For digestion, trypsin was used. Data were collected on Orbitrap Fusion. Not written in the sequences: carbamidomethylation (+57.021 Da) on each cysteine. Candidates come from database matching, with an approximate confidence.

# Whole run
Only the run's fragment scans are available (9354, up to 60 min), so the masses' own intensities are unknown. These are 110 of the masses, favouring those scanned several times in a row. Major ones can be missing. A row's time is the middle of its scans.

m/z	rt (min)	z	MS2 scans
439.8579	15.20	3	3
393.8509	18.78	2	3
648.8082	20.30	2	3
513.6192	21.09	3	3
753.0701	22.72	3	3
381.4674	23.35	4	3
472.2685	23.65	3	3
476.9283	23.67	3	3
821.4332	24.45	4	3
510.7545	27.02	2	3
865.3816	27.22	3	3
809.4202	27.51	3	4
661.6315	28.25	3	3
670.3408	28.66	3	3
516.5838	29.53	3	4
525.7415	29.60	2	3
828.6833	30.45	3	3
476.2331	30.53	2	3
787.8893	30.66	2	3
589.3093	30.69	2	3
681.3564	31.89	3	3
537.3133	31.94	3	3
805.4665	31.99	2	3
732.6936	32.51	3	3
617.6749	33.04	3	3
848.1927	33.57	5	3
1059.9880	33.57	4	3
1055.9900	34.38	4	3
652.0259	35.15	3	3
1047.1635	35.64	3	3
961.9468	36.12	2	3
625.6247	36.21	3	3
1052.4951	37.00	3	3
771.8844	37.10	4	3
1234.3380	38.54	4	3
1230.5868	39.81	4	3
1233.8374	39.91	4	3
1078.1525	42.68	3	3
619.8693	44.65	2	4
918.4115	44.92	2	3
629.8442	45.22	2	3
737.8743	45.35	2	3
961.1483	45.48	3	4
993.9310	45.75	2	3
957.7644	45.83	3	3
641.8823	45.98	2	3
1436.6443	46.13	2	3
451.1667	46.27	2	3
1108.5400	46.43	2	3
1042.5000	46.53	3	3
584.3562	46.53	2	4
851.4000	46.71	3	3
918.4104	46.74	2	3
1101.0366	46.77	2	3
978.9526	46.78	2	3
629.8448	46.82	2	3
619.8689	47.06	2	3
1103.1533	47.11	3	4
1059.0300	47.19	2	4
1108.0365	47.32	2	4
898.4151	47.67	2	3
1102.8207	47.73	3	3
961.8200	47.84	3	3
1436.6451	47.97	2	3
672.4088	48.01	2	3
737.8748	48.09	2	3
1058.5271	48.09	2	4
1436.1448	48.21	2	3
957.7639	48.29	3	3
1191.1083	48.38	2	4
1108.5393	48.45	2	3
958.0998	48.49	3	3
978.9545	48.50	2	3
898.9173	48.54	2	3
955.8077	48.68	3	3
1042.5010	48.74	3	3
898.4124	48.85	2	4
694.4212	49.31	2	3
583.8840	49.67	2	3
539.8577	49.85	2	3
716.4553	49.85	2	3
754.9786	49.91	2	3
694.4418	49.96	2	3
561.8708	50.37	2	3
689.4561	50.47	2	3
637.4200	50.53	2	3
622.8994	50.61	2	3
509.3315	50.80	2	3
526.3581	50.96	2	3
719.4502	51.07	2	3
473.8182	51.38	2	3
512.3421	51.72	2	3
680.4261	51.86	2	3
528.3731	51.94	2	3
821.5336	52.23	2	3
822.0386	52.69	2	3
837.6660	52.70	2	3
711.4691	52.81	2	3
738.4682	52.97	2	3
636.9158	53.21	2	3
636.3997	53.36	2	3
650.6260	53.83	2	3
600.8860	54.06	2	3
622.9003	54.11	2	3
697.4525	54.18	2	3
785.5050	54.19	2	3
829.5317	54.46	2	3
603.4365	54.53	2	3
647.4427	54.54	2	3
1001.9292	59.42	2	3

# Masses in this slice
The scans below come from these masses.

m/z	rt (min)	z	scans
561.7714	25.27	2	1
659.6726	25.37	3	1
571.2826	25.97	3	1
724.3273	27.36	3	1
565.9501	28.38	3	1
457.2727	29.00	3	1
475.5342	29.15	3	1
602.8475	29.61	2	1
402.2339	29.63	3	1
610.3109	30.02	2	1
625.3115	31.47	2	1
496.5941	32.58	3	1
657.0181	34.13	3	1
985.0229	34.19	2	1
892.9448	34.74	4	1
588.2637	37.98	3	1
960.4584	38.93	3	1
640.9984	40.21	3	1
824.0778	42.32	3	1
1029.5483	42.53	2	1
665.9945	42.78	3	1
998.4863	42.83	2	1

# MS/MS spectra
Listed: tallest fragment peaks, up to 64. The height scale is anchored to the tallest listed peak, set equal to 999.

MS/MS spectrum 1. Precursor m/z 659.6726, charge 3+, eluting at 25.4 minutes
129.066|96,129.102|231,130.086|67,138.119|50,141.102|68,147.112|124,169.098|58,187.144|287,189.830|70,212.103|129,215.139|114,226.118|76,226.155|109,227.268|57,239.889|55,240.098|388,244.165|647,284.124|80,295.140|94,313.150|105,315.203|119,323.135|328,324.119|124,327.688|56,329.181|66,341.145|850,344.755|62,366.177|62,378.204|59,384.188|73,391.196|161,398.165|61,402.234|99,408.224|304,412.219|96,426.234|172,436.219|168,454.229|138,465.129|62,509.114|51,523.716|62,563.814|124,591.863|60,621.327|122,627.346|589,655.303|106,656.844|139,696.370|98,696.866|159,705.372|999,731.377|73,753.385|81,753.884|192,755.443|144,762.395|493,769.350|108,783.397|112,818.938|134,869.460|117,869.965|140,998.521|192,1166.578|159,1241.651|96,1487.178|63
Fragment matches: y1 +K (147.112), y2 +P (244.165), y3 +A (315.203), y4 +S (402.234), y6 +PQ (627.346), y7 +K (755.443), y9 +NE (998.521), y10++ +K (563.814), y11 +D (1241.651), y11++ (621.327), y12++ +A (656.844), y13++ +P (705.372), y14++ +N (762.395), y15++ +I (818.938), y16++ +T (869.460), b2 +(pyro)-QQ (240.098), b3 +T (341.145), b4 +I (454.229), y1-H2O (129.102), y1-NH3 (130.086), y2-H2O (226.155), y13-H2O++ (696.370), y14-H2O++ (753.385), y14-NH3++ (753.884), b3-H2O (323.135), b3-NH3 (324.119), b4-H2O (436.219), a2 (212.103), a3 (313.150), a4 (426.234), int PA-CO (141.102), int PA (169.098), int TI-CO (187.144), int TI (215.139), int PQ (226.118), int PAD (284.124), int TIN (329.181), int PQSA (384.188), int NPAD (398.165), int PADK (412.219), int PADKNE (655.303), y13-H2O++ 13C (696.866), y16++ 13C (869.965)
Proposed peptide: (pyro)-QQTINPADKNEKPQSAPK - confident

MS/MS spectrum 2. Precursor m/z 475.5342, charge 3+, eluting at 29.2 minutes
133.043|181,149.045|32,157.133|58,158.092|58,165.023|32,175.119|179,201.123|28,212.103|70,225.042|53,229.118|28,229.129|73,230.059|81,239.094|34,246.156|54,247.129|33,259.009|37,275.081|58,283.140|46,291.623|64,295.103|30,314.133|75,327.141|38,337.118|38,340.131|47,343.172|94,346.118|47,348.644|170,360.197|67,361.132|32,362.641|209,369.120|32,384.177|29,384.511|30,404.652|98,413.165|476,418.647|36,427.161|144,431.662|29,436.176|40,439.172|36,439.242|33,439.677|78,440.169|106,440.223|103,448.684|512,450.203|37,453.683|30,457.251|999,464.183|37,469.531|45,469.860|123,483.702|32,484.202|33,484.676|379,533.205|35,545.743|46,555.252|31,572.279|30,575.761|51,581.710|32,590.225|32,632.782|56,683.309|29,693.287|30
Fragment matches: y1 +R (175.119), y2 +A (246.156), y3 +N (360.197), y4 +P (457.251), y4++ (229.129), y7++ +NE(ca)D (427.161), y8++ +I (483.702), y10++ +AI (575.761), y10+++ (384.177), y11++ +N (632.782), b2 +CN (275.081), b3 +A (346.118), y1-NH3 (158.092), y3-NH3 (343.172), y4-H2O (439.242), y4-NH3 (440.223), y6-H2O++ (361.132), y7-NH3++ (418.647), a1 (133.043), parent-H2O+++ (469.531), parent-NH3+++ (469.860), int PN (212.103), int PNA (283.140), y10+++ 13C (384.511), y8++ 13C (484.202)
Proposed peptide: CNAIINEDPNAR, carrying a calcium ion in place of two protons (+37.947 Da) at an undetermined site - fairly confident

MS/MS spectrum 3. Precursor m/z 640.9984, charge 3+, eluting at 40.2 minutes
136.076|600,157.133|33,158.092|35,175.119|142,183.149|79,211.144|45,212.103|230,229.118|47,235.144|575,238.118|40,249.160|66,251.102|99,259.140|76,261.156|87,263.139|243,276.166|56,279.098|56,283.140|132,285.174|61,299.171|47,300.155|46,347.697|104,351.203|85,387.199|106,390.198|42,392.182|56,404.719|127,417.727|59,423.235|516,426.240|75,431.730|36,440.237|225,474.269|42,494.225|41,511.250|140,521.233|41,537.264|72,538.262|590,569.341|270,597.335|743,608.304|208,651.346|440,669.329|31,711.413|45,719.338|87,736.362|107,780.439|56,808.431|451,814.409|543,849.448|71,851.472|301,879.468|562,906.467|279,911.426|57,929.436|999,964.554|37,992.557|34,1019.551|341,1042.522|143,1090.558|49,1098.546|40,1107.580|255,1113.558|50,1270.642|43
Fragment matches: y1 +R (175.119), y2 +T (276.166), y3 +F (423.235), y4 +D (538.262), y5 +I (651.346), y6 +Y (814.409), y7 +D (929.436), y8 +L (1042.522), y9 +A (1113.558), b3 +TER (387.199), b5 +PI (597.335), b5++ (299.171), b6++ +P (347.697), b7 +N (808.431), b7++ (404.719), b8 +A (879.468), b8++ (440.237), b9 +L (992.557), b10 +D (1107.580), b11 +Y (1270.642), y1-NH3 (158.092), y2-NH3 (259.140), y4-NH3 (521.233), y7-H2O (911.426), b10-NH3 (1090.558), a5 (569.341), a7 (780.439), a8 (851.472), a9 (964.554), int PI-CO (183.149), int PI (211.144), int PN (212.103), int LD (229.118), int DY-CO (251.102), int DY (279.098), int PNA (283.140), int ALD (300.155), int LDY (392.182), int PNALD (511.250), Y immonium (136.076)
Proposed peptide: TERPIPNALDYIDFTR - confident

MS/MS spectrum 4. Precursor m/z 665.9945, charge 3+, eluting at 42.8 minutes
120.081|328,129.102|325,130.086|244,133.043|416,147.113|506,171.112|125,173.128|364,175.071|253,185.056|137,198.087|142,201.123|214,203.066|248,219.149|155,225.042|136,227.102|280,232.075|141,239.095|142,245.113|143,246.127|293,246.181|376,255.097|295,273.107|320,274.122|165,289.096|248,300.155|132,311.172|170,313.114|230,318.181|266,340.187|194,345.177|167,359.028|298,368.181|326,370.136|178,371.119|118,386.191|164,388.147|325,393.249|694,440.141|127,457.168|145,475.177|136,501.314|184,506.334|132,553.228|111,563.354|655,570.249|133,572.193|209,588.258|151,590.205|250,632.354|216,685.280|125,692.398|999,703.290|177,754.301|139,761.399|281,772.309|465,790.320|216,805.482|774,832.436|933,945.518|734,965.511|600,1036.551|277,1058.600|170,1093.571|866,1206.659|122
Fragment matches: y1 +K (147.113), y2 +V (246.181), y3 +F (393.249), y4 +I (506.334), y5 +G (563.354), y6 +E (692.398), y7 +L (805.482), y8 +C (965.511), y9 +A (1036.551), y10 +G (1093.571), y11 +I (1206.659), y14++ +DIS (761.399), b2 +DS (203.066), b4 +QG (388.147), b5 +S (475.177), b6 +D (590.205), b7 +I (703.290), b8 +S (790.320), y1-H2O (129.102), y1-NH3 (130.086), b2-H2O (185.056), b3-H2O (313.114), b4-H2O (370.136), b4-NH3 (371.119), b5-H2O (457.168), b6-H2O (572.193), b7-H2O (685.280), b8-H2O (772.309), a2 (175.071), int IG (171.112), int IS-CO (173.128), int IS (201.123), int AC (232.075), int CL-CO (246.127), int CL (274.122), int GAC (289.096), int LEG (300.155), int GIF (318.181), F immonium (120.081), C(cam) immonium (133.043)
Proposed peptide: DSQGSDISIGACLEGIFVK - confident

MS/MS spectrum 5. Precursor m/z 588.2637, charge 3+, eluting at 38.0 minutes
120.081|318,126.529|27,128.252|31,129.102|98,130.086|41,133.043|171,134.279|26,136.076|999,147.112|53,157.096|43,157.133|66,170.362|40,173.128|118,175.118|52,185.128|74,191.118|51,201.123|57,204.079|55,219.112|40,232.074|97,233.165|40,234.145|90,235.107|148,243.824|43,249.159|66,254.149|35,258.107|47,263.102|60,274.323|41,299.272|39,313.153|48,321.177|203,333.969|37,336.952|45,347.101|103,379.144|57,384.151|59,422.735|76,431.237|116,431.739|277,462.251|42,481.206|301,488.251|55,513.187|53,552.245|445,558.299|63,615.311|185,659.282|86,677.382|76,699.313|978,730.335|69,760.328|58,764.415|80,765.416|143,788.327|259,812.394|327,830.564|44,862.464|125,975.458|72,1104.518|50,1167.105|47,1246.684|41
Fragment matches: y1 +K (147.112), y2 +S (234.145), y3 +S (321.177), y4 +C (481.206), y5 +A (552.245), y6 +F (699.313), y7 +L (812.394), y8 +Y (975.458), b2 +LA (185.128), b7 (659.282), b8 +E (788.327), y1-H2O (129.102), y1-NH3 (130.086), a2 (157.133), a8 (760.328), int FA-CO (191.118), int AC-CO (204.079), int FA (219.112), int AC (232.074), int GAE (258.107), int CAD (347.101), int FAC (379.144), F immonium (120.081), C(cam) immonium (133.043), Y immonium (136.076)
Proposed peptide: LACADGAEYLFACSSK - confident

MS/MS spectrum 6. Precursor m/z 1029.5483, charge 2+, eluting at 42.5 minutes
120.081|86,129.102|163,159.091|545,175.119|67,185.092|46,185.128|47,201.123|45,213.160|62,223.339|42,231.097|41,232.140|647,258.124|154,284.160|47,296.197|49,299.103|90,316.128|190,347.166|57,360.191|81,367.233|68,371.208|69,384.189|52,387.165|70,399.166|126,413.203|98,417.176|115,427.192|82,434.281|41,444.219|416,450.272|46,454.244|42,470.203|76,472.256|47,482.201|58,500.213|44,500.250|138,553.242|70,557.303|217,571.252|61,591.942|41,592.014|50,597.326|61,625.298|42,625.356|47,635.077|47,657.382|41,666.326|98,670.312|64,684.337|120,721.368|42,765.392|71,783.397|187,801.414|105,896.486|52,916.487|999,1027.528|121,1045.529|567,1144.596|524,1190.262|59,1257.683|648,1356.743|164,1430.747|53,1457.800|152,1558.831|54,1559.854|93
Fragment matches: y1 +R (175.119), y2 +G (232.140), y3 +D (347.166), y4 +P (444.219), y5 +L (557.303), y8 +PYV (916.487), y9 +E (1045.529), y10 +V (1144.596), y11 +L (1257.683), y12 +V (1356.743), y13 +T (1457.800), y14 +T (1558.831), b2 +LA (185.128), b3 +W (371.208), b4 +E (500.250), b7 +TTV (801.414), y4-NH3 (427.192), y9-H2O (1027.528), b6-H2O (684.337), b7-H2O (783.397), b8-H2O (896.486), a4 (472.256), int TV (201.123), int VL (213.160), int ET (231.097), int AW (258.124), int WE (316.128), int PYV (360.191), int AWE (387.165), int WET-H2O (399.166), int WET (417.176), W immonium (159.091)
Proposed peptide: LAWETTVLVEPYVLPDGR - confident

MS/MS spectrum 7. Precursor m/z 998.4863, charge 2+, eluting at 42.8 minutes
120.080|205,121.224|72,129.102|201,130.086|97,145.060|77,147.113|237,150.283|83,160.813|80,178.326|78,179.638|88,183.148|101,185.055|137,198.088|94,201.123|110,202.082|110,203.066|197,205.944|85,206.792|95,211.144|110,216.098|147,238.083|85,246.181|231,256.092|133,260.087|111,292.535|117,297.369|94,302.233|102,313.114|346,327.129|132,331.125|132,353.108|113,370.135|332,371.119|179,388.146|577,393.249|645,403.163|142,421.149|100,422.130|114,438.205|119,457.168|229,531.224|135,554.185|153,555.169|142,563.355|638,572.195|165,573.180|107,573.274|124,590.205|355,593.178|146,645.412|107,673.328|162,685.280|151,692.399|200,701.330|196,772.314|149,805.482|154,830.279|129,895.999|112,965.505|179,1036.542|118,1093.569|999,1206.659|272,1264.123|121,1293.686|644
The same neutral mass as scan 4, at another charge and at about the same time. The peaks in common include that scan's y3, y5, y6, y7, y8, y9, y10 and y11.
Fragment matches: y1 +K (147.113), y2 +V (246.181), y3 +F (393.249), y5 +GI (563.355), y6 +E (692.399), y7 +L (805.482), y8 +C (965.505), y9 +A (1036.542), y10 +G (1093.569), y11 +I (1206.659), y12 +S (1293.686), b2 +DS (203.066), b3 +Q (331.125), b4 +G (388.146), b6 +SD (590.205), y1-H2O (129.102), y1-NH3 (130.086), b2-H2O (185.055), b3-H2O (313.114), b4-H2O (370.135), b4-NH3 (371.119), b5-H2O (457.168), b6-H2O (572.195), b6-NH3 (573.180), b7-H2O (685.280), b8-H2O (772.314), int GS (145.060), int SQ-H2O (198.088), int IS (201.123), int SQ (216.098), int GSD (260.087), int CLE (403.163), F immonium (120.080)
Proposed peptide: DSQGSDISIGACLEGIFVK - confident

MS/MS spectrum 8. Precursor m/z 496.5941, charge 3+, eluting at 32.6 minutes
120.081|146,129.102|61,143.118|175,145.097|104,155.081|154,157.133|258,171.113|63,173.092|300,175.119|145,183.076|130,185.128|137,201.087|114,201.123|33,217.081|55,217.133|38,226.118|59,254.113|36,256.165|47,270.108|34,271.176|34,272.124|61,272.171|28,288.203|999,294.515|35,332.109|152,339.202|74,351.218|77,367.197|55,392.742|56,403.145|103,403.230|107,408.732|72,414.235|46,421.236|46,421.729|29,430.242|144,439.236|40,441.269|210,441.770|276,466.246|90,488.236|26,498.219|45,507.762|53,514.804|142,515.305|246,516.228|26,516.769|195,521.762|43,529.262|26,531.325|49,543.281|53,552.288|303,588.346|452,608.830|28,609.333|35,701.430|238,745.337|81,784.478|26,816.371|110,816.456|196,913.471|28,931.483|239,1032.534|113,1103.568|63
Fragment matches: y1 +R (175.119), y2 +L (288.203), y3 +D (403.230), y4 +K (531.325), y5 +G (588.346), y6 +L (701.430), y6++ (351.218), y7 +D (816.456), y7++ (408.732), y8 +D (931.483), y8++ (466.246), y9 +T (1032.534), y9++ (516.769), y10 +A (1103.568), y10++ (552.288), y11++ +L (608.830), b2 +EA (201.087), b3 +A (272.124), b11++ (543.281), y2-NH3 (271.176), y8-H2O (913.471), y9-H2O++ (507.762), b2-H2O (183.076), b3-H2O (254.113), b4-H2O (367.197), a2 (173.092), int LG-CO (143.118), int AL-CO (157.133), int LG (171.113), int AL (185.128), int TD (217.081), int AAL (256.165), int TDD (332.109), int ATDD (403.145), int DLGK (414.235), y11++ 13C (609.333)
Proposed peptide: EAALATDDLGKDLR - confident

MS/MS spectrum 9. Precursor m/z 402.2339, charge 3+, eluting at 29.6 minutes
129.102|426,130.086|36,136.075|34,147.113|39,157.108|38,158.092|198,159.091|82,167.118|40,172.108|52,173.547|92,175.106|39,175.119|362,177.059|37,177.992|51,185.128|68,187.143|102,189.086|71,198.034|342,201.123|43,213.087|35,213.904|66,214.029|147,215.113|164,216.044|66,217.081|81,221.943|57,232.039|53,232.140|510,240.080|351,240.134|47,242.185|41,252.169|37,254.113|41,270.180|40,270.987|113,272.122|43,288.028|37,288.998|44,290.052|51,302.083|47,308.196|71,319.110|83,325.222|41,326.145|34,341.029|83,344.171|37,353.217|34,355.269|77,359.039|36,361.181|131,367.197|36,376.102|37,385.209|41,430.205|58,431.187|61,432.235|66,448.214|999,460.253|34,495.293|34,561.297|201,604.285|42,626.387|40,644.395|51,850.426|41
Fragment matches: y1 +R (175.119), y2 +G (232.140), y3 +E (361.181), y4 +S (448.214), y5 +L (561.297), y8 +STT (850.426), b2 +LK (242.185), b3 +L (355.269), b6 +STT (644.395), y1-H2O (157.108), y1-NH3 (158.092), y2-NH3 (215.113), y4-H2O (430.205), y4-NH3 (431.187), b6-H2O (626.387), int ST (189.086), int LS (201.123), int SE (217.081)
Proposed peptide: LKLSTTLSEGR - confident

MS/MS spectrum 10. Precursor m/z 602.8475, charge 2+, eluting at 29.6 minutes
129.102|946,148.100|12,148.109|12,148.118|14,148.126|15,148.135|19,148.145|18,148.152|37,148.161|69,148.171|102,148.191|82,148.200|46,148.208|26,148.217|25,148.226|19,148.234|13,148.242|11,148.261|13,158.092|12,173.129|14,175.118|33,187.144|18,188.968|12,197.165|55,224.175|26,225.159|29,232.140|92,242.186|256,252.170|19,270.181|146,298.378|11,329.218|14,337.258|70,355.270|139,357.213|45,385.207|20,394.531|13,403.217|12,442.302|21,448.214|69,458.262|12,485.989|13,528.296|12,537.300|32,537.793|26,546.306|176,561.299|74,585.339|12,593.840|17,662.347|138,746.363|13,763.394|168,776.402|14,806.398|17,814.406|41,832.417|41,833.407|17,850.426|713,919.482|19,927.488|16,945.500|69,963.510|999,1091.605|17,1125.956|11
The same neutral mass as scan 9, at another charge and at about the same time. The peaks in common include that scan's b2, b3, y1, y2, y4, y5 and y8.
Fragment matches: y1 +R (175.118), y2 +G (232.140), y4 +SE (448.214), y5 +L (561.299), y6 +T (662.347), y7 +T (763.394), y8 +S (850.426), y9 +L (963.510), y10 +K (1091.605), y10++ (546.306), b2 +LK (242.186), b3 +L (355.270), b4 +S (442.302), y1-NH3 (158.092), y7-NH3 (746.363), y8-H2O (832.417), y9-H2O (945.500), y10-H2O++ (537.300), y10-NH3++ (537.793), b2-H2O (224.175), b2-NH3 (225.159), b3-H2O (337.258), parent-H2O++ (593.840), int KLS (329.218), int LSTT (403.217)
Proposed peptide: LKLSTTLSEGR - confident

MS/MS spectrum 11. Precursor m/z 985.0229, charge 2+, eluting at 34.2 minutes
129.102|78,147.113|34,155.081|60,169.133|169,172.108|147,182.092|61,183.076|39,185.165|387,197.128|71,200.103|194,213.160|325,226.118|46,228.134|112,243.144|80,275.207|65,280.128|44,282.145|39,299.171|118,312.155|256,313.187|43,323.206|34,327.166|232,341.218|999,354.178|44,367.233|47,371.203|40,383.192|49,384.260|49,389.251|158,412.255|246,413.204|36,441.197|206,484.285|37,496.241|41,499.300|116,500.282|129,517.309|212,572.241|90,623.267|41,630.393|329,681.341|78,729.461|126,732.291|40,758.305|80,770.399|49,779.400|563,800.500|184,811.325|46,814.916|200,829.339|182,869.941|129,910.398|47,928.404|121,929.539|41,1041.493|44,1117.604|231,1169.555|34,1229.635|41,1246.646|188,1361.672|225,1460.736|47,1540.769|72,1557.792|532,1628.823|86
Fragment matches: y1 +K (147.113), y2 +K (275.207), y3 +N (389.251), y4 +Q (517.309), y5 +I (630.393), y6 +V (729.461), y7 +A (800.500), y8 +E (929.539), y10 +MG (1117.604), y11 +E (1246.646), y12 +D (1361.672), y12++ (681.341), y13 +V (1460.736), y14 +P (1557.792), y14++ (779.400), y15 +A (1628.823), y15++ (814.916), b2 +LV (213.160), b3 +Q (341.218), b4 +A (412.255), b11 (1169.555), y1-H2O (129.102), y4-H2O (499.300), y4-NH3 (500.282), y14-NH3 (1540.769), y14-H2O++ (770.399), y16-H2O++ (869.941), b3-H2O (323.206), a2 (185.165), a4 (384.260), int PV-CO (169.133), int QA-CO (172.108), int PV (197.128), int QA (200.103), int VQ (228.134), int NK (243.144), int VQA (299.171), int PVD (312.155), int QNK (371.203), int APVD (383.192), int PVDE (441.197), int IQNK (484.285), int PVDEM (572.241)
Proposed peptide: LVQAPVDEMGEAVIQNKK - confident

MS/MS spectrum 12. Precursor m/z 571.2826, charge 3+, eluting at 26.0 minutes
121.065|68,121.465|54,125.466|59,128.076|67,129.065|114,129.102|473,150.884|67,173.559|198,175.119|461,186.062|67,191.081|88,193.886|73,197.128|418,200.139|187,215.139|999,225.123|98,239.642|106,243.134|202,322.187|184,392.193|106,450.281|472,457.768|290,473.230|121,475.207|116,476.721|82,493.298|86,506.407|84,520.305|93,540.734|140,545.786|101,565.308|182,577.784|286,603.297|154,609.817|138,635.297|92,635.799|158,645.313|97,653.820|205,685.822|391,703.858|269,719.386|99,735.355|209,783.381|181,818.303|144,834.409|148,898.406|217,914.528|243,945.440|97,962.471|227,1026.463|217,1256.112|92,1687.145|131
Fragment matches: y3 +FRK (450.281), y4 +D (565.308), y6 +AM(ox) (783.381), y6++ (392.193), y7 +D (898.406), y8 +Q (1026.463), y9++ +K (577.784), y10++ +D (635.297), y11++ +T (685.822), y12++ +V (735.355), b2 +EI (243.134), y1-H2O (129.102), y6-CH4SO (719.386), y7-CH4SO (834.409), y8-CH4SO (962.471), y9-CH4SO++ (545.786), y10-CH4SO++ (603.297), y11-CH4SO++ (653.820), b2-H2O (225.123), a2 (215.139)
Proposed peptide: EIVTDKQDAM(ox)DFRK - confident

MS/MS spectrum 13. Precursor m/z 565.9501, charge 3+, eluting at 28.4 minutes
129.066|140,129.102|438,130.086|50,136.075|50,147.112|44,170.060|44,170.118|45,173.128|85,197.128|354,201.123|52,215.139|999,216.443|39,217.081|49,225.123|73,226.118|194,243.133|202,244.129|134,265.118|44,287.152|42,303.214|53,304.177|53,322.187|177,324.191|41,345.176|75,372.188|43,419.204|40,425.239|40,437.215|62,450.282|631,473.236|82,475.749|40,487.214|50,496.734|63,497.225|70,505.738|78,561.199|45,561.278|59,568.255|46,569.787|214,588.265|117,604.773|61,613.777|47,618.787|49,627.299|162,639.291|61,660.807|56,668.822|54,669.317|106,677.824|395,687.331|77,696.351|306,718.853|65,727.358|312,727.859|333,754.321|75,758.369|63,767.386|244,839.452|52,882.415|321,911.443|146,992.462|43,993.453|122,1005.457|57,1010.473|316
Relative to scan 12, this peptide measures about 16.00 Da lighter. Shared peaks include that scan's b2 and y3. Shifted by that mass, divided by the ion's charge: scan 12's y6 to 767.386, y7 to 882.415, y8 to 1010.473, y9++ to 569.787, y10++ to 627.299.
Fragment matches: y1 +K (147.112), y2 +R (303.214), y3 +F (450.282), y5 +MD (696.351), y6 +A (767.386), y7 +D (882.415), y8 +Q (1010.473), y8++ (505.738), y9++ +K (569.787), y10++ +D (627.299), y11++ +T (677.824), y12++ +V (727.358), b2 +EI (243.133), y1-H2O (129.102), y1-NH3 (130.086), y8-H2O (992.462), y8-NH3 (993.453), y8-H2O++ (496.734), y8-NH3++ (497.225), y9-NH3++ (561.278), y10-NH3++ (618.787), y11-H2O++ (668.822), y11-NH3++ (669.317), b2-H2O (225.123), b3-H2O (324.191), b4-H2O (425.239), b8-H2O (911.443), a2 (215.139), int VT-CO (173.128), int VT (201.123), int TD (217.081), int DK (244.129), int FR (304.177), int TDK (345.176), int DKQ (372.188), int DFR (419.204), int TDKQ (473.236), int DKQD (487.214), y12++ 13C (727.859)
Proposed peptide: EIVTDKQDAMDFRK - confident

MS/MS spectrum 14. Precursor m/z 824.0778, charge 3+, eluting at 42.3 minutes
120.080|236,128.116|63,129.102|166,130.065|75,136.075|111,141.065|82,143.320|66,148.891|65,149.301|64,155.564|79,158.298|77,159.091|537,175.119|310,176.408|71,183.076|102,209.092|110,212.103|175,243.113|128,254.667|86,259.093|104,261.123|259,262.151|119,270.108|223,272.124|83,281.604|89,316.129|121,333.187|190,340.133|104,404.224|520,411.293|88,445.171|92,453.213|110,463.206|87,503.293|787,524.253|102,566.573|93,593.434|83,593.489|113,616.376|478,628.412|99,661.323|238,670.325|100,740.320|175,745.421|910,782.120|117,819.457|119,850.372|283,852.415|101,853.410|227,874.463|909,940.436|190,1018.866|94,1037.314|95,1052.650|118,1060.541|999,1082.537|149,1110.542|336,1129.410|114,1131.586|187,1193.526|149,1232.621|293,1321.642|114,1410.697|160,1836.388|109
Fragment matches: y1 +R (175.119), y2 +S (262.151), y3 +A (333.187), y4 +A (404.224), y5 +V (503.293), y6 +L (616.376), y7 +E (745.421), y8 +E (874.463), y9 +W (1060.541), y10 +A (1131.586), y11 +T (1232.621), b7 (740.320), b8 +L (853.410), b9 +S (940.436), b11 +GL (1110.542), b13++ +QT (670.325), b2-H2O (141.065), b3-H2O (270.108), b13-H2O (1321.642), b13-H2O++ (661.323), int EE (259.093), int WE (316.129), int WEE (445.171), W immonium (159.091)
Proposed peptide: ASEVSEHLSGLQTAWEELVAASR - confident

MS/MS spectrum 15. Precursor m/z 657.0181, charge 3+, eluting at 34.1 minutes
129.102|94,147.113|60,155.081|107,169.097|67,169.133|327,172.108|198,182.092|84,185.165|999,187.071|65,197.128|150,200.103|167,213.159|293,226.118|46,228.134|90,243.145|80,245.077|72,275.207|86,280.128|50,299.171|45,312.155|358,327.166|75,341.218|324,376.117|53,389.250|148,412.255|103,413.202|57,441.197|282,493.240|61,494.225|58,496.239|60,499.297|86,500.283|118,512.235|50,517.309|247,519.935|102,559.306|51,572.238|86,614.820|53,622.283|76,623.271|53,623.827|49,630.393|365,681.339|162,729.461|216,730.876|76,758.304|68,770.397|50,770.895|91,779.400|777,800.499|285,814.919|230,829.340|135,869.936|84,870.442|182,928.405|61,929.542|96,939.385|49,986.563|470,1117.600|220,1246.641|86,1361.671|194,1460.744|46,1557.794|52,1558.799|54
Same neutral mass as scan 11, in a different charge state and at about the same time. Shared peaks include scan 11's y10, y11, y12, y12++, y13, y14, y14++ and y15++.
Fragment matches: y1 +K (147.113), y2 +K (275.207), y3 +N (389.250), y4 +Q (517.309), y5 +I (630.393), y6 +V (729.461), y7 +A (800.499), y8 +E (929.542), y9 +G (986.563), y10 +M (1117.600), y10++ (559.306), y11 +E (1246.641), y11++ (623.827), y12 +D (1361.671), y12++ (681.339), y13 +V (1460.744), y13++ (730.876), y14 +P (1557.794), y14++ (779.400), y15++ +A (814.919), b2 +LV (213.159), b3 +Q (341.218), b4 +A (412.255), y1-H2O (129.102), y4-H2O (499.297), y4-NH3 (500.283), y11-H2O++ (614.820), y14-H2O++ (770.397), y16-H2O++ (869.936), y16-NH3++ (870.442), a2 (185.165), int AP (169.097), int PV-CO (169.133), int QA-CO (172.108), int GE (187.071), int PV (197.128), int QA (200.103), int VQ (228.134), int NK (243.145), int DE (245.077), int VQA (299.171), int PVD (312.155), int DEM (376.117), int PVDE (441.197), int PVDEM (572.238), y14-H2O++ 13C (770.895), y14 13C (1558.799)
Proposed peptide: LVQAPVDEMGEAVIQNKK - confident

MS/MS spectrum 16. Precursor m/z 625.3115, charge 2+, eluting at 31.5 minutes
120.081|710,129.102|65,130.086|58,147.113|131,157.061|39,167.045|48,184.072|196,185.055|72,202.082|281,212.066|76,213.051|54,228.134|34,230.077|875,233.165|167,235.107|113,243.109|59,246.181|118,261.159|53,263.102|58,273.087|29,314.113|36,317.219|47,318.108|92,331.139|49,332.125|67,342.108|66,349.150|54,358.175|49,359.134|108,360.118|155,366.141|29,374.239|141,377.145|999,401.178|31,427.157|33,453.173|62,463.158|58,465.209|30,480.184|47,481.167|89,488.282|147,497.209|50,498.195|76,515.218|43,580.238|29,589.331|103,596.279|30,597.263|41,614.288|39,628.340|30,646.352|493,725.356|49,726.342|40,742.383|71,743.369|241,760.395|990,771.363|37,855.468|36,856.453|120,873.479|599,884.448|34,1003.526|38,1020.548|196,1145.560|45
Fragment matches: y1 +K (147.113), y2 +V (246.181), y3 +A (317.219), y4 +G (374.239), y5 +N (488.282), y6 +T (589.331), y7 +G (646.352), y8 +N (760.395), y9 +L (873.479), y10 +F (1020.548), b2 +ND (230.077), b3 +F (377.145), y1-H2O (129.102), y1-NH3 (130.086), y7-H2O (628.340), y8-H2O (742.383), y8-NH3 (743.369), y9-H2O (855.468), y9-NH3 (856.453), y10-NH3 (1003.526), b2-H2O (212.066), b2-NH3 (213.051), b3-H2O (359.134), b3-NH3 (360.118), a2 (202.082), a3 (349.150), int LN (228.134), int FL-CO (233.165), int DF-CO (235.107), int NGA (243.109), int FL (261.159), int DF (263.102), F immonium (120.081)
Proposed peptide: NDFLNGTNGAVK - confident

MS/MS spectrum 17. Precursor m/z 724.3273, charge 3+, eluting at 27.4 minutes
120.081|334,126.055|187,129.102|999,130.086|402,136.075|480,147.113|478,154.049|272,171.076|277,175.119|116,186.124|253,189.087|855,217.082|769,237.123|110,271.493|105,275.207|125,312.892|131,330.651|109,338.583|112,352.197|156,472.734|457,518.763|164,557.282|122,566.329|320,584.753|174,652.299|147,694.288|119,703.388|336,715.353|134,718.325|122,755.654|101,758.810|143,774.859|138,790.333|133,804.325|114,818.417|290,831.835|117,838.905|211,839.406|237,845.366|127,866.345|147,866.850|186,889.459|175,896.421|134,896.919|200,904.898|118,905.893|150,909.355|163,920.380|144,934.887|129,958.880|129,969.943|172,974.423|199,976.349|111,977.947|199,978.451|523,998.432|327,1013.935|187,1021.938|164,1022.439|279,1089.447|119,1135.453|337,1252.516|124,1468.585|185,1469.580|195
Fragment matches: no ion series assigned
Proposed peptide: not identified

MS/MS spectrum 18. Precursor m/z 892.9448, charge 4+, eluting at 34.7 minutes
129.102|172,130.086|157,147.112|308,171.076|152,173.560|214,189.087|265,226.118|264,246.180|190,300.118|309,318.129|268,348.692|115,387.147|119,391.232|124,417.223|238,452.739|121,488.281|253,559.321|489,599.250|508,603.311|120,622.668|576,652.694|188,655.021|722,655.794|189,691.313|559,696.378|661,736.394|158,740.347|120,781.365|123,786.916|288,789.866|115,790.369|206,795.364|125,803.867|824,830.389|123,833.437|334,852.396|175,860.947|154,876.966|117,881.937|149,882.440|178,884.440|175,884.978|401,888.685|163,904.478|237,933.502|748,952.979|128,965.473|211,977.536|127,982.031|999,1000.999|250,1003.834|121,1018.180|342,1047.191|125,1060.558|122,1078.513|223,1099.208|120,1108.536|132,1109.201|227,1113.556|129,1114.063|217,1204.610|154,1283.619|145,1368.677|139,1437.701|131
Fragment matches: no ion series assigned
Proposed peptide: none found

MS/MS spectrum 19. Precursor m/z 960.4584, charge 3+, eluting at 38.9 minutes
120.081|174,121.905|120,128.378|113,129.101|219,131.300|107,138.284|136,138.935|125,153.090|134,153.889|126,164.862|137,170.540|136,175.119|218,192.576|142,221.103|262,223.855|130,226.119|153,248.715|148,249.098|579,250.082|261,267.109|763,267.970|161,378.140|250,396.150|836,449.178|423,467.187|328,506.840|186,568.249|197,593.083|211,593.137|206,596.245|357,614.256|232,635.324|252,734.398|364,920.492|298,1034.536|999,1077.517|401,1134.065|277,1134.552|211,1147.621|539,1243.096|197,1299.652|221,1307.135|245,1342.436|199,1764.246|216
Fragment matches: y1 +R (175.119), y5 (635.324), y6 +V (734.398), y8 +SV (920.492), y9 +N (1034.536), y10 +I (1147.621), y23++ (1307.135), b2 +EH (267.109), b3 +E (396.150), b4 +A (467.187), b5 +F (614.256), b2-H2O (249.098), b3-H2O (378.140), b4-H2O (449.178), b5-H2O (596.245), F immonium (120.081)
Proposed peptide: EHEAFLTTMEANDDKINSVVQFANR - fairly confident

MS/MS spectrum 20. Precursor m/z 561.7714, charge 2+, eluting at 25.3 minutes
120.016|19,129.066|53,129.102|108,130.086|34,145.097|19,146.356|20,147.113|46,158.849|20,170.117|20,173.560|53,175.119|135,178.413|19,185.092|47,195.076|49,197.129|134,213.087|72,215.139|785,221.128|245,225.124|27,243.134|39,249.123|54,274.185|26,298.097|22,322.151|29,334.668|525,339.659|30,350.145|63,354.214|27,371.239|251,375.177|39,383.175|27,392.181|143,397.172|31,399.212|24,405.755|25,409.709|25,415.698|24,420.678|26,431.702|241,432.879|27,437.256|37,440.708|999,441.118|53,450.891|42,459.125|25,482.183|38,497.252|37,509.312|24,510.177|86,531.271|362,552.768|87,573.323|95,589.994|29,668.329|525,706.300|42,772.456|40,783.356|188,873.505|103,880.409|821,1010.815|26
Fragment matches: y1 +R (175.119), y2 +V (274.185), y3 +P (371.239), y4 +C (531.271), y5 +H (668.329), y5++ (334.668), y6 +D (783.356), y6++ (392.181), y7 +P (880.409), y7++ (440.708), y8++ +I (497.252), b2 +EI (243.134), y3-NH3 (354.214), y6-H2O++ (383.175), y7-H2O++ (431.702), b2-H2O (225.124), a2 (215.139), parent-H2O++ (552.768), int PD-CO (185.092), int PV (197.129), int PD (213.087), int HC (298.097), int PDH (350.145), int PDHC (510.177), int PDHCPV (706.300)
Proposed peptide: EIPDHCPVR - confident

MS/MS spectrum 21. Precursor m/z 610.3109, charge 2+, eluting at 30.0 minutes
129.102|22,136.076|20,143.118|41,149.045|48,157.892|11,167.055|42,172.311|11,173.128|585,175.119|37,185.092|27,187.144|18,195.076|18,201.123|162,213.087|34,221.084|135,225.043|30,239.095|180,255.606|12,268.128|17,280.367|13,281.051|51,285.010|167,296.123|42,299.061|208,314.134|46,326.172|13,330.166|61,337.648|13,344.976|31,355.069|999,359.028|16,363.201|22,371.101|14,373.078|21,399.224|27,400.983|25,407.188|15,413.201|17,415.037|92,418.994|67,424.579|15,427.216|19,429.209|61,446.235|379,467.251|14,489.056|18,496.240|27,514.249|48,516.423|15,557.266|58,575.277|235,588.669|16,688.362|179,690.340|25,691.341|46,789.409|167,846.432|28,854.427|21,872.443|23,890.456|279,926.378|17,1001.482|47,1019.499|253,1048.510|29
Fragment matches: y1 +R (175.119), y4 +PSS (446.235), y5 +E (575.277), y6 +I (688.362), y7 +T (789.409), y8 +T (890.456), y9 +E (1019.499), b2 +SI (201.123), b3 +E (330.166), y4-NH3 (429.209), y5-H2O (557.266), y8-H2O (872.443), y9-H2O (1001.482), b4-H2O (413.201), b5-H2O (514.249), a2 (173.128), int PS (185.092), int EPS-H2O (296.123), int EPS (314.134), int IEPS (427.216)
Proposed peptide: SIETTIEPSSR - confident

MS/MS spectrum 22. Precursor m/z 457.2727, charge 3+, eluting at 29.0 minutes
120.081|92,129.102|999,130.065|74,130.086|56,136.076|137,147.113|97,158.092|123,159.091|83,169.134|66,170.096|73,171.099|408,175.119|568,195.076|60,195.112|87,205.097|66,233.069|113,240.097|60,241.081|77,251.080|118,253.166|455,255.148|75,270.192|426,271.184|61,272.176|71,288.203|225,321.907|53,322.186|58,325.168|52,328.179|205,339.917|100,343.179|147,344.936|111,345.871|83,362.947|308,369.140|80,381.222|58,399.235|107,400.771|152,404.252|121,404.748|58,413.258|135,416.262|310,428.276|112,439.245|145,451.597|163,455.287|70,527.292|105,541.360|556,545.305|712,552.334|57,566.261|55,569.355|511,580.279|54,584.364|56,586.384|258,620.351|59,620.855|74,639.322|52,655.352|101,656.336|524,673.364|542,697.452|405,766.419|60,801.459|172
Fragment matches: y1 +R (175.119), y2 +L (288.203), y3 +Q (416.262), y4 +E (545.305), y5 +Q (673.364), y6 +K (801.459), b2 +LR (270.192), b4 +WL (569.355), b5 +K (697.452), b6++ +Q (413.258), y1-NH3 (158.092), y3-NH3 (399.235), y4-H2O (527.292), y5-H2O (655.352), y5-NH3 (656.336), y5-H2O++ (328.179), y9-NH3++ (620.351), b2-NH3 (253.166), b3-NH3 (439.245), b4-NH3 (552.334), b6-H2O++ (404.252), b6-NH3++ (404.748), a3 (428.276), a4 (541.360), parent-NH3+++ (451.597), int RWLK (584.364), W immonium (159.091), y9-NH3++ 13C (620.855)
Proposed peptide: LRWLKQEQLR - confident

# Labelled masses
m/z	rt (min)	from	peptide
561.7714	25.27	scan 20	EIPDHCPVR
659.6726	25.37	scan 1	(pyro)-QQTINPADKNEKPQSAPK
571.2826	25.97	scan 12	EIVTDKQDAM(ox)DFRK
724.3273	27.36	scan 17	unknown
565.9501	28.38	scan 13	EIVTDKQDAMDFRK
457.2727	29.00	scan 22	LRWLKQEQLR
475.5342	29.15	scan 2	CNAIINEDPNAR with a calcium ion in place of two protons (+37.947 Da); the site is not settled
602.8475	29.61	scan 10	LKLSTTLSEGR
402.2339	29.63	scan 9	LKLSTTLSEGR
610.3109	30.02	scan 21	SIETTIEPSSR
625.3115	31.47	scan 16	NDFLNGTNGAVK
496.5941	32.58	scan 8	EAALATDDLGKDLR
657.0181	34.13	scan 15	LVQAPVDEMGEAVIQNKK
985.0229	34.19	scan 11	LVQAPVDEMGEAVIQNKK
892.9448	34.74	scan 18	unknown
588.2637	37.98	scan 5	LACADGAEYLFACSSK
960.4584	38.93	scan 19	EHEAFLTTMEANDDKINSVVQFANR
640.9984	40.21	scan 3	TERPIPNALDYIDFTR
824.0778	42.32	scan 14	ASEVSEHLSGLQTAWEELVAASR
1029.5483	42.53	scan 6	LAWETTVLVEPYVLPDGR
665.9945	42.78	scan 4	DSQGSDISIGACLEGIFVK
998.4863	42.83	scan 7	DSQGSDISIGACLEGIFVK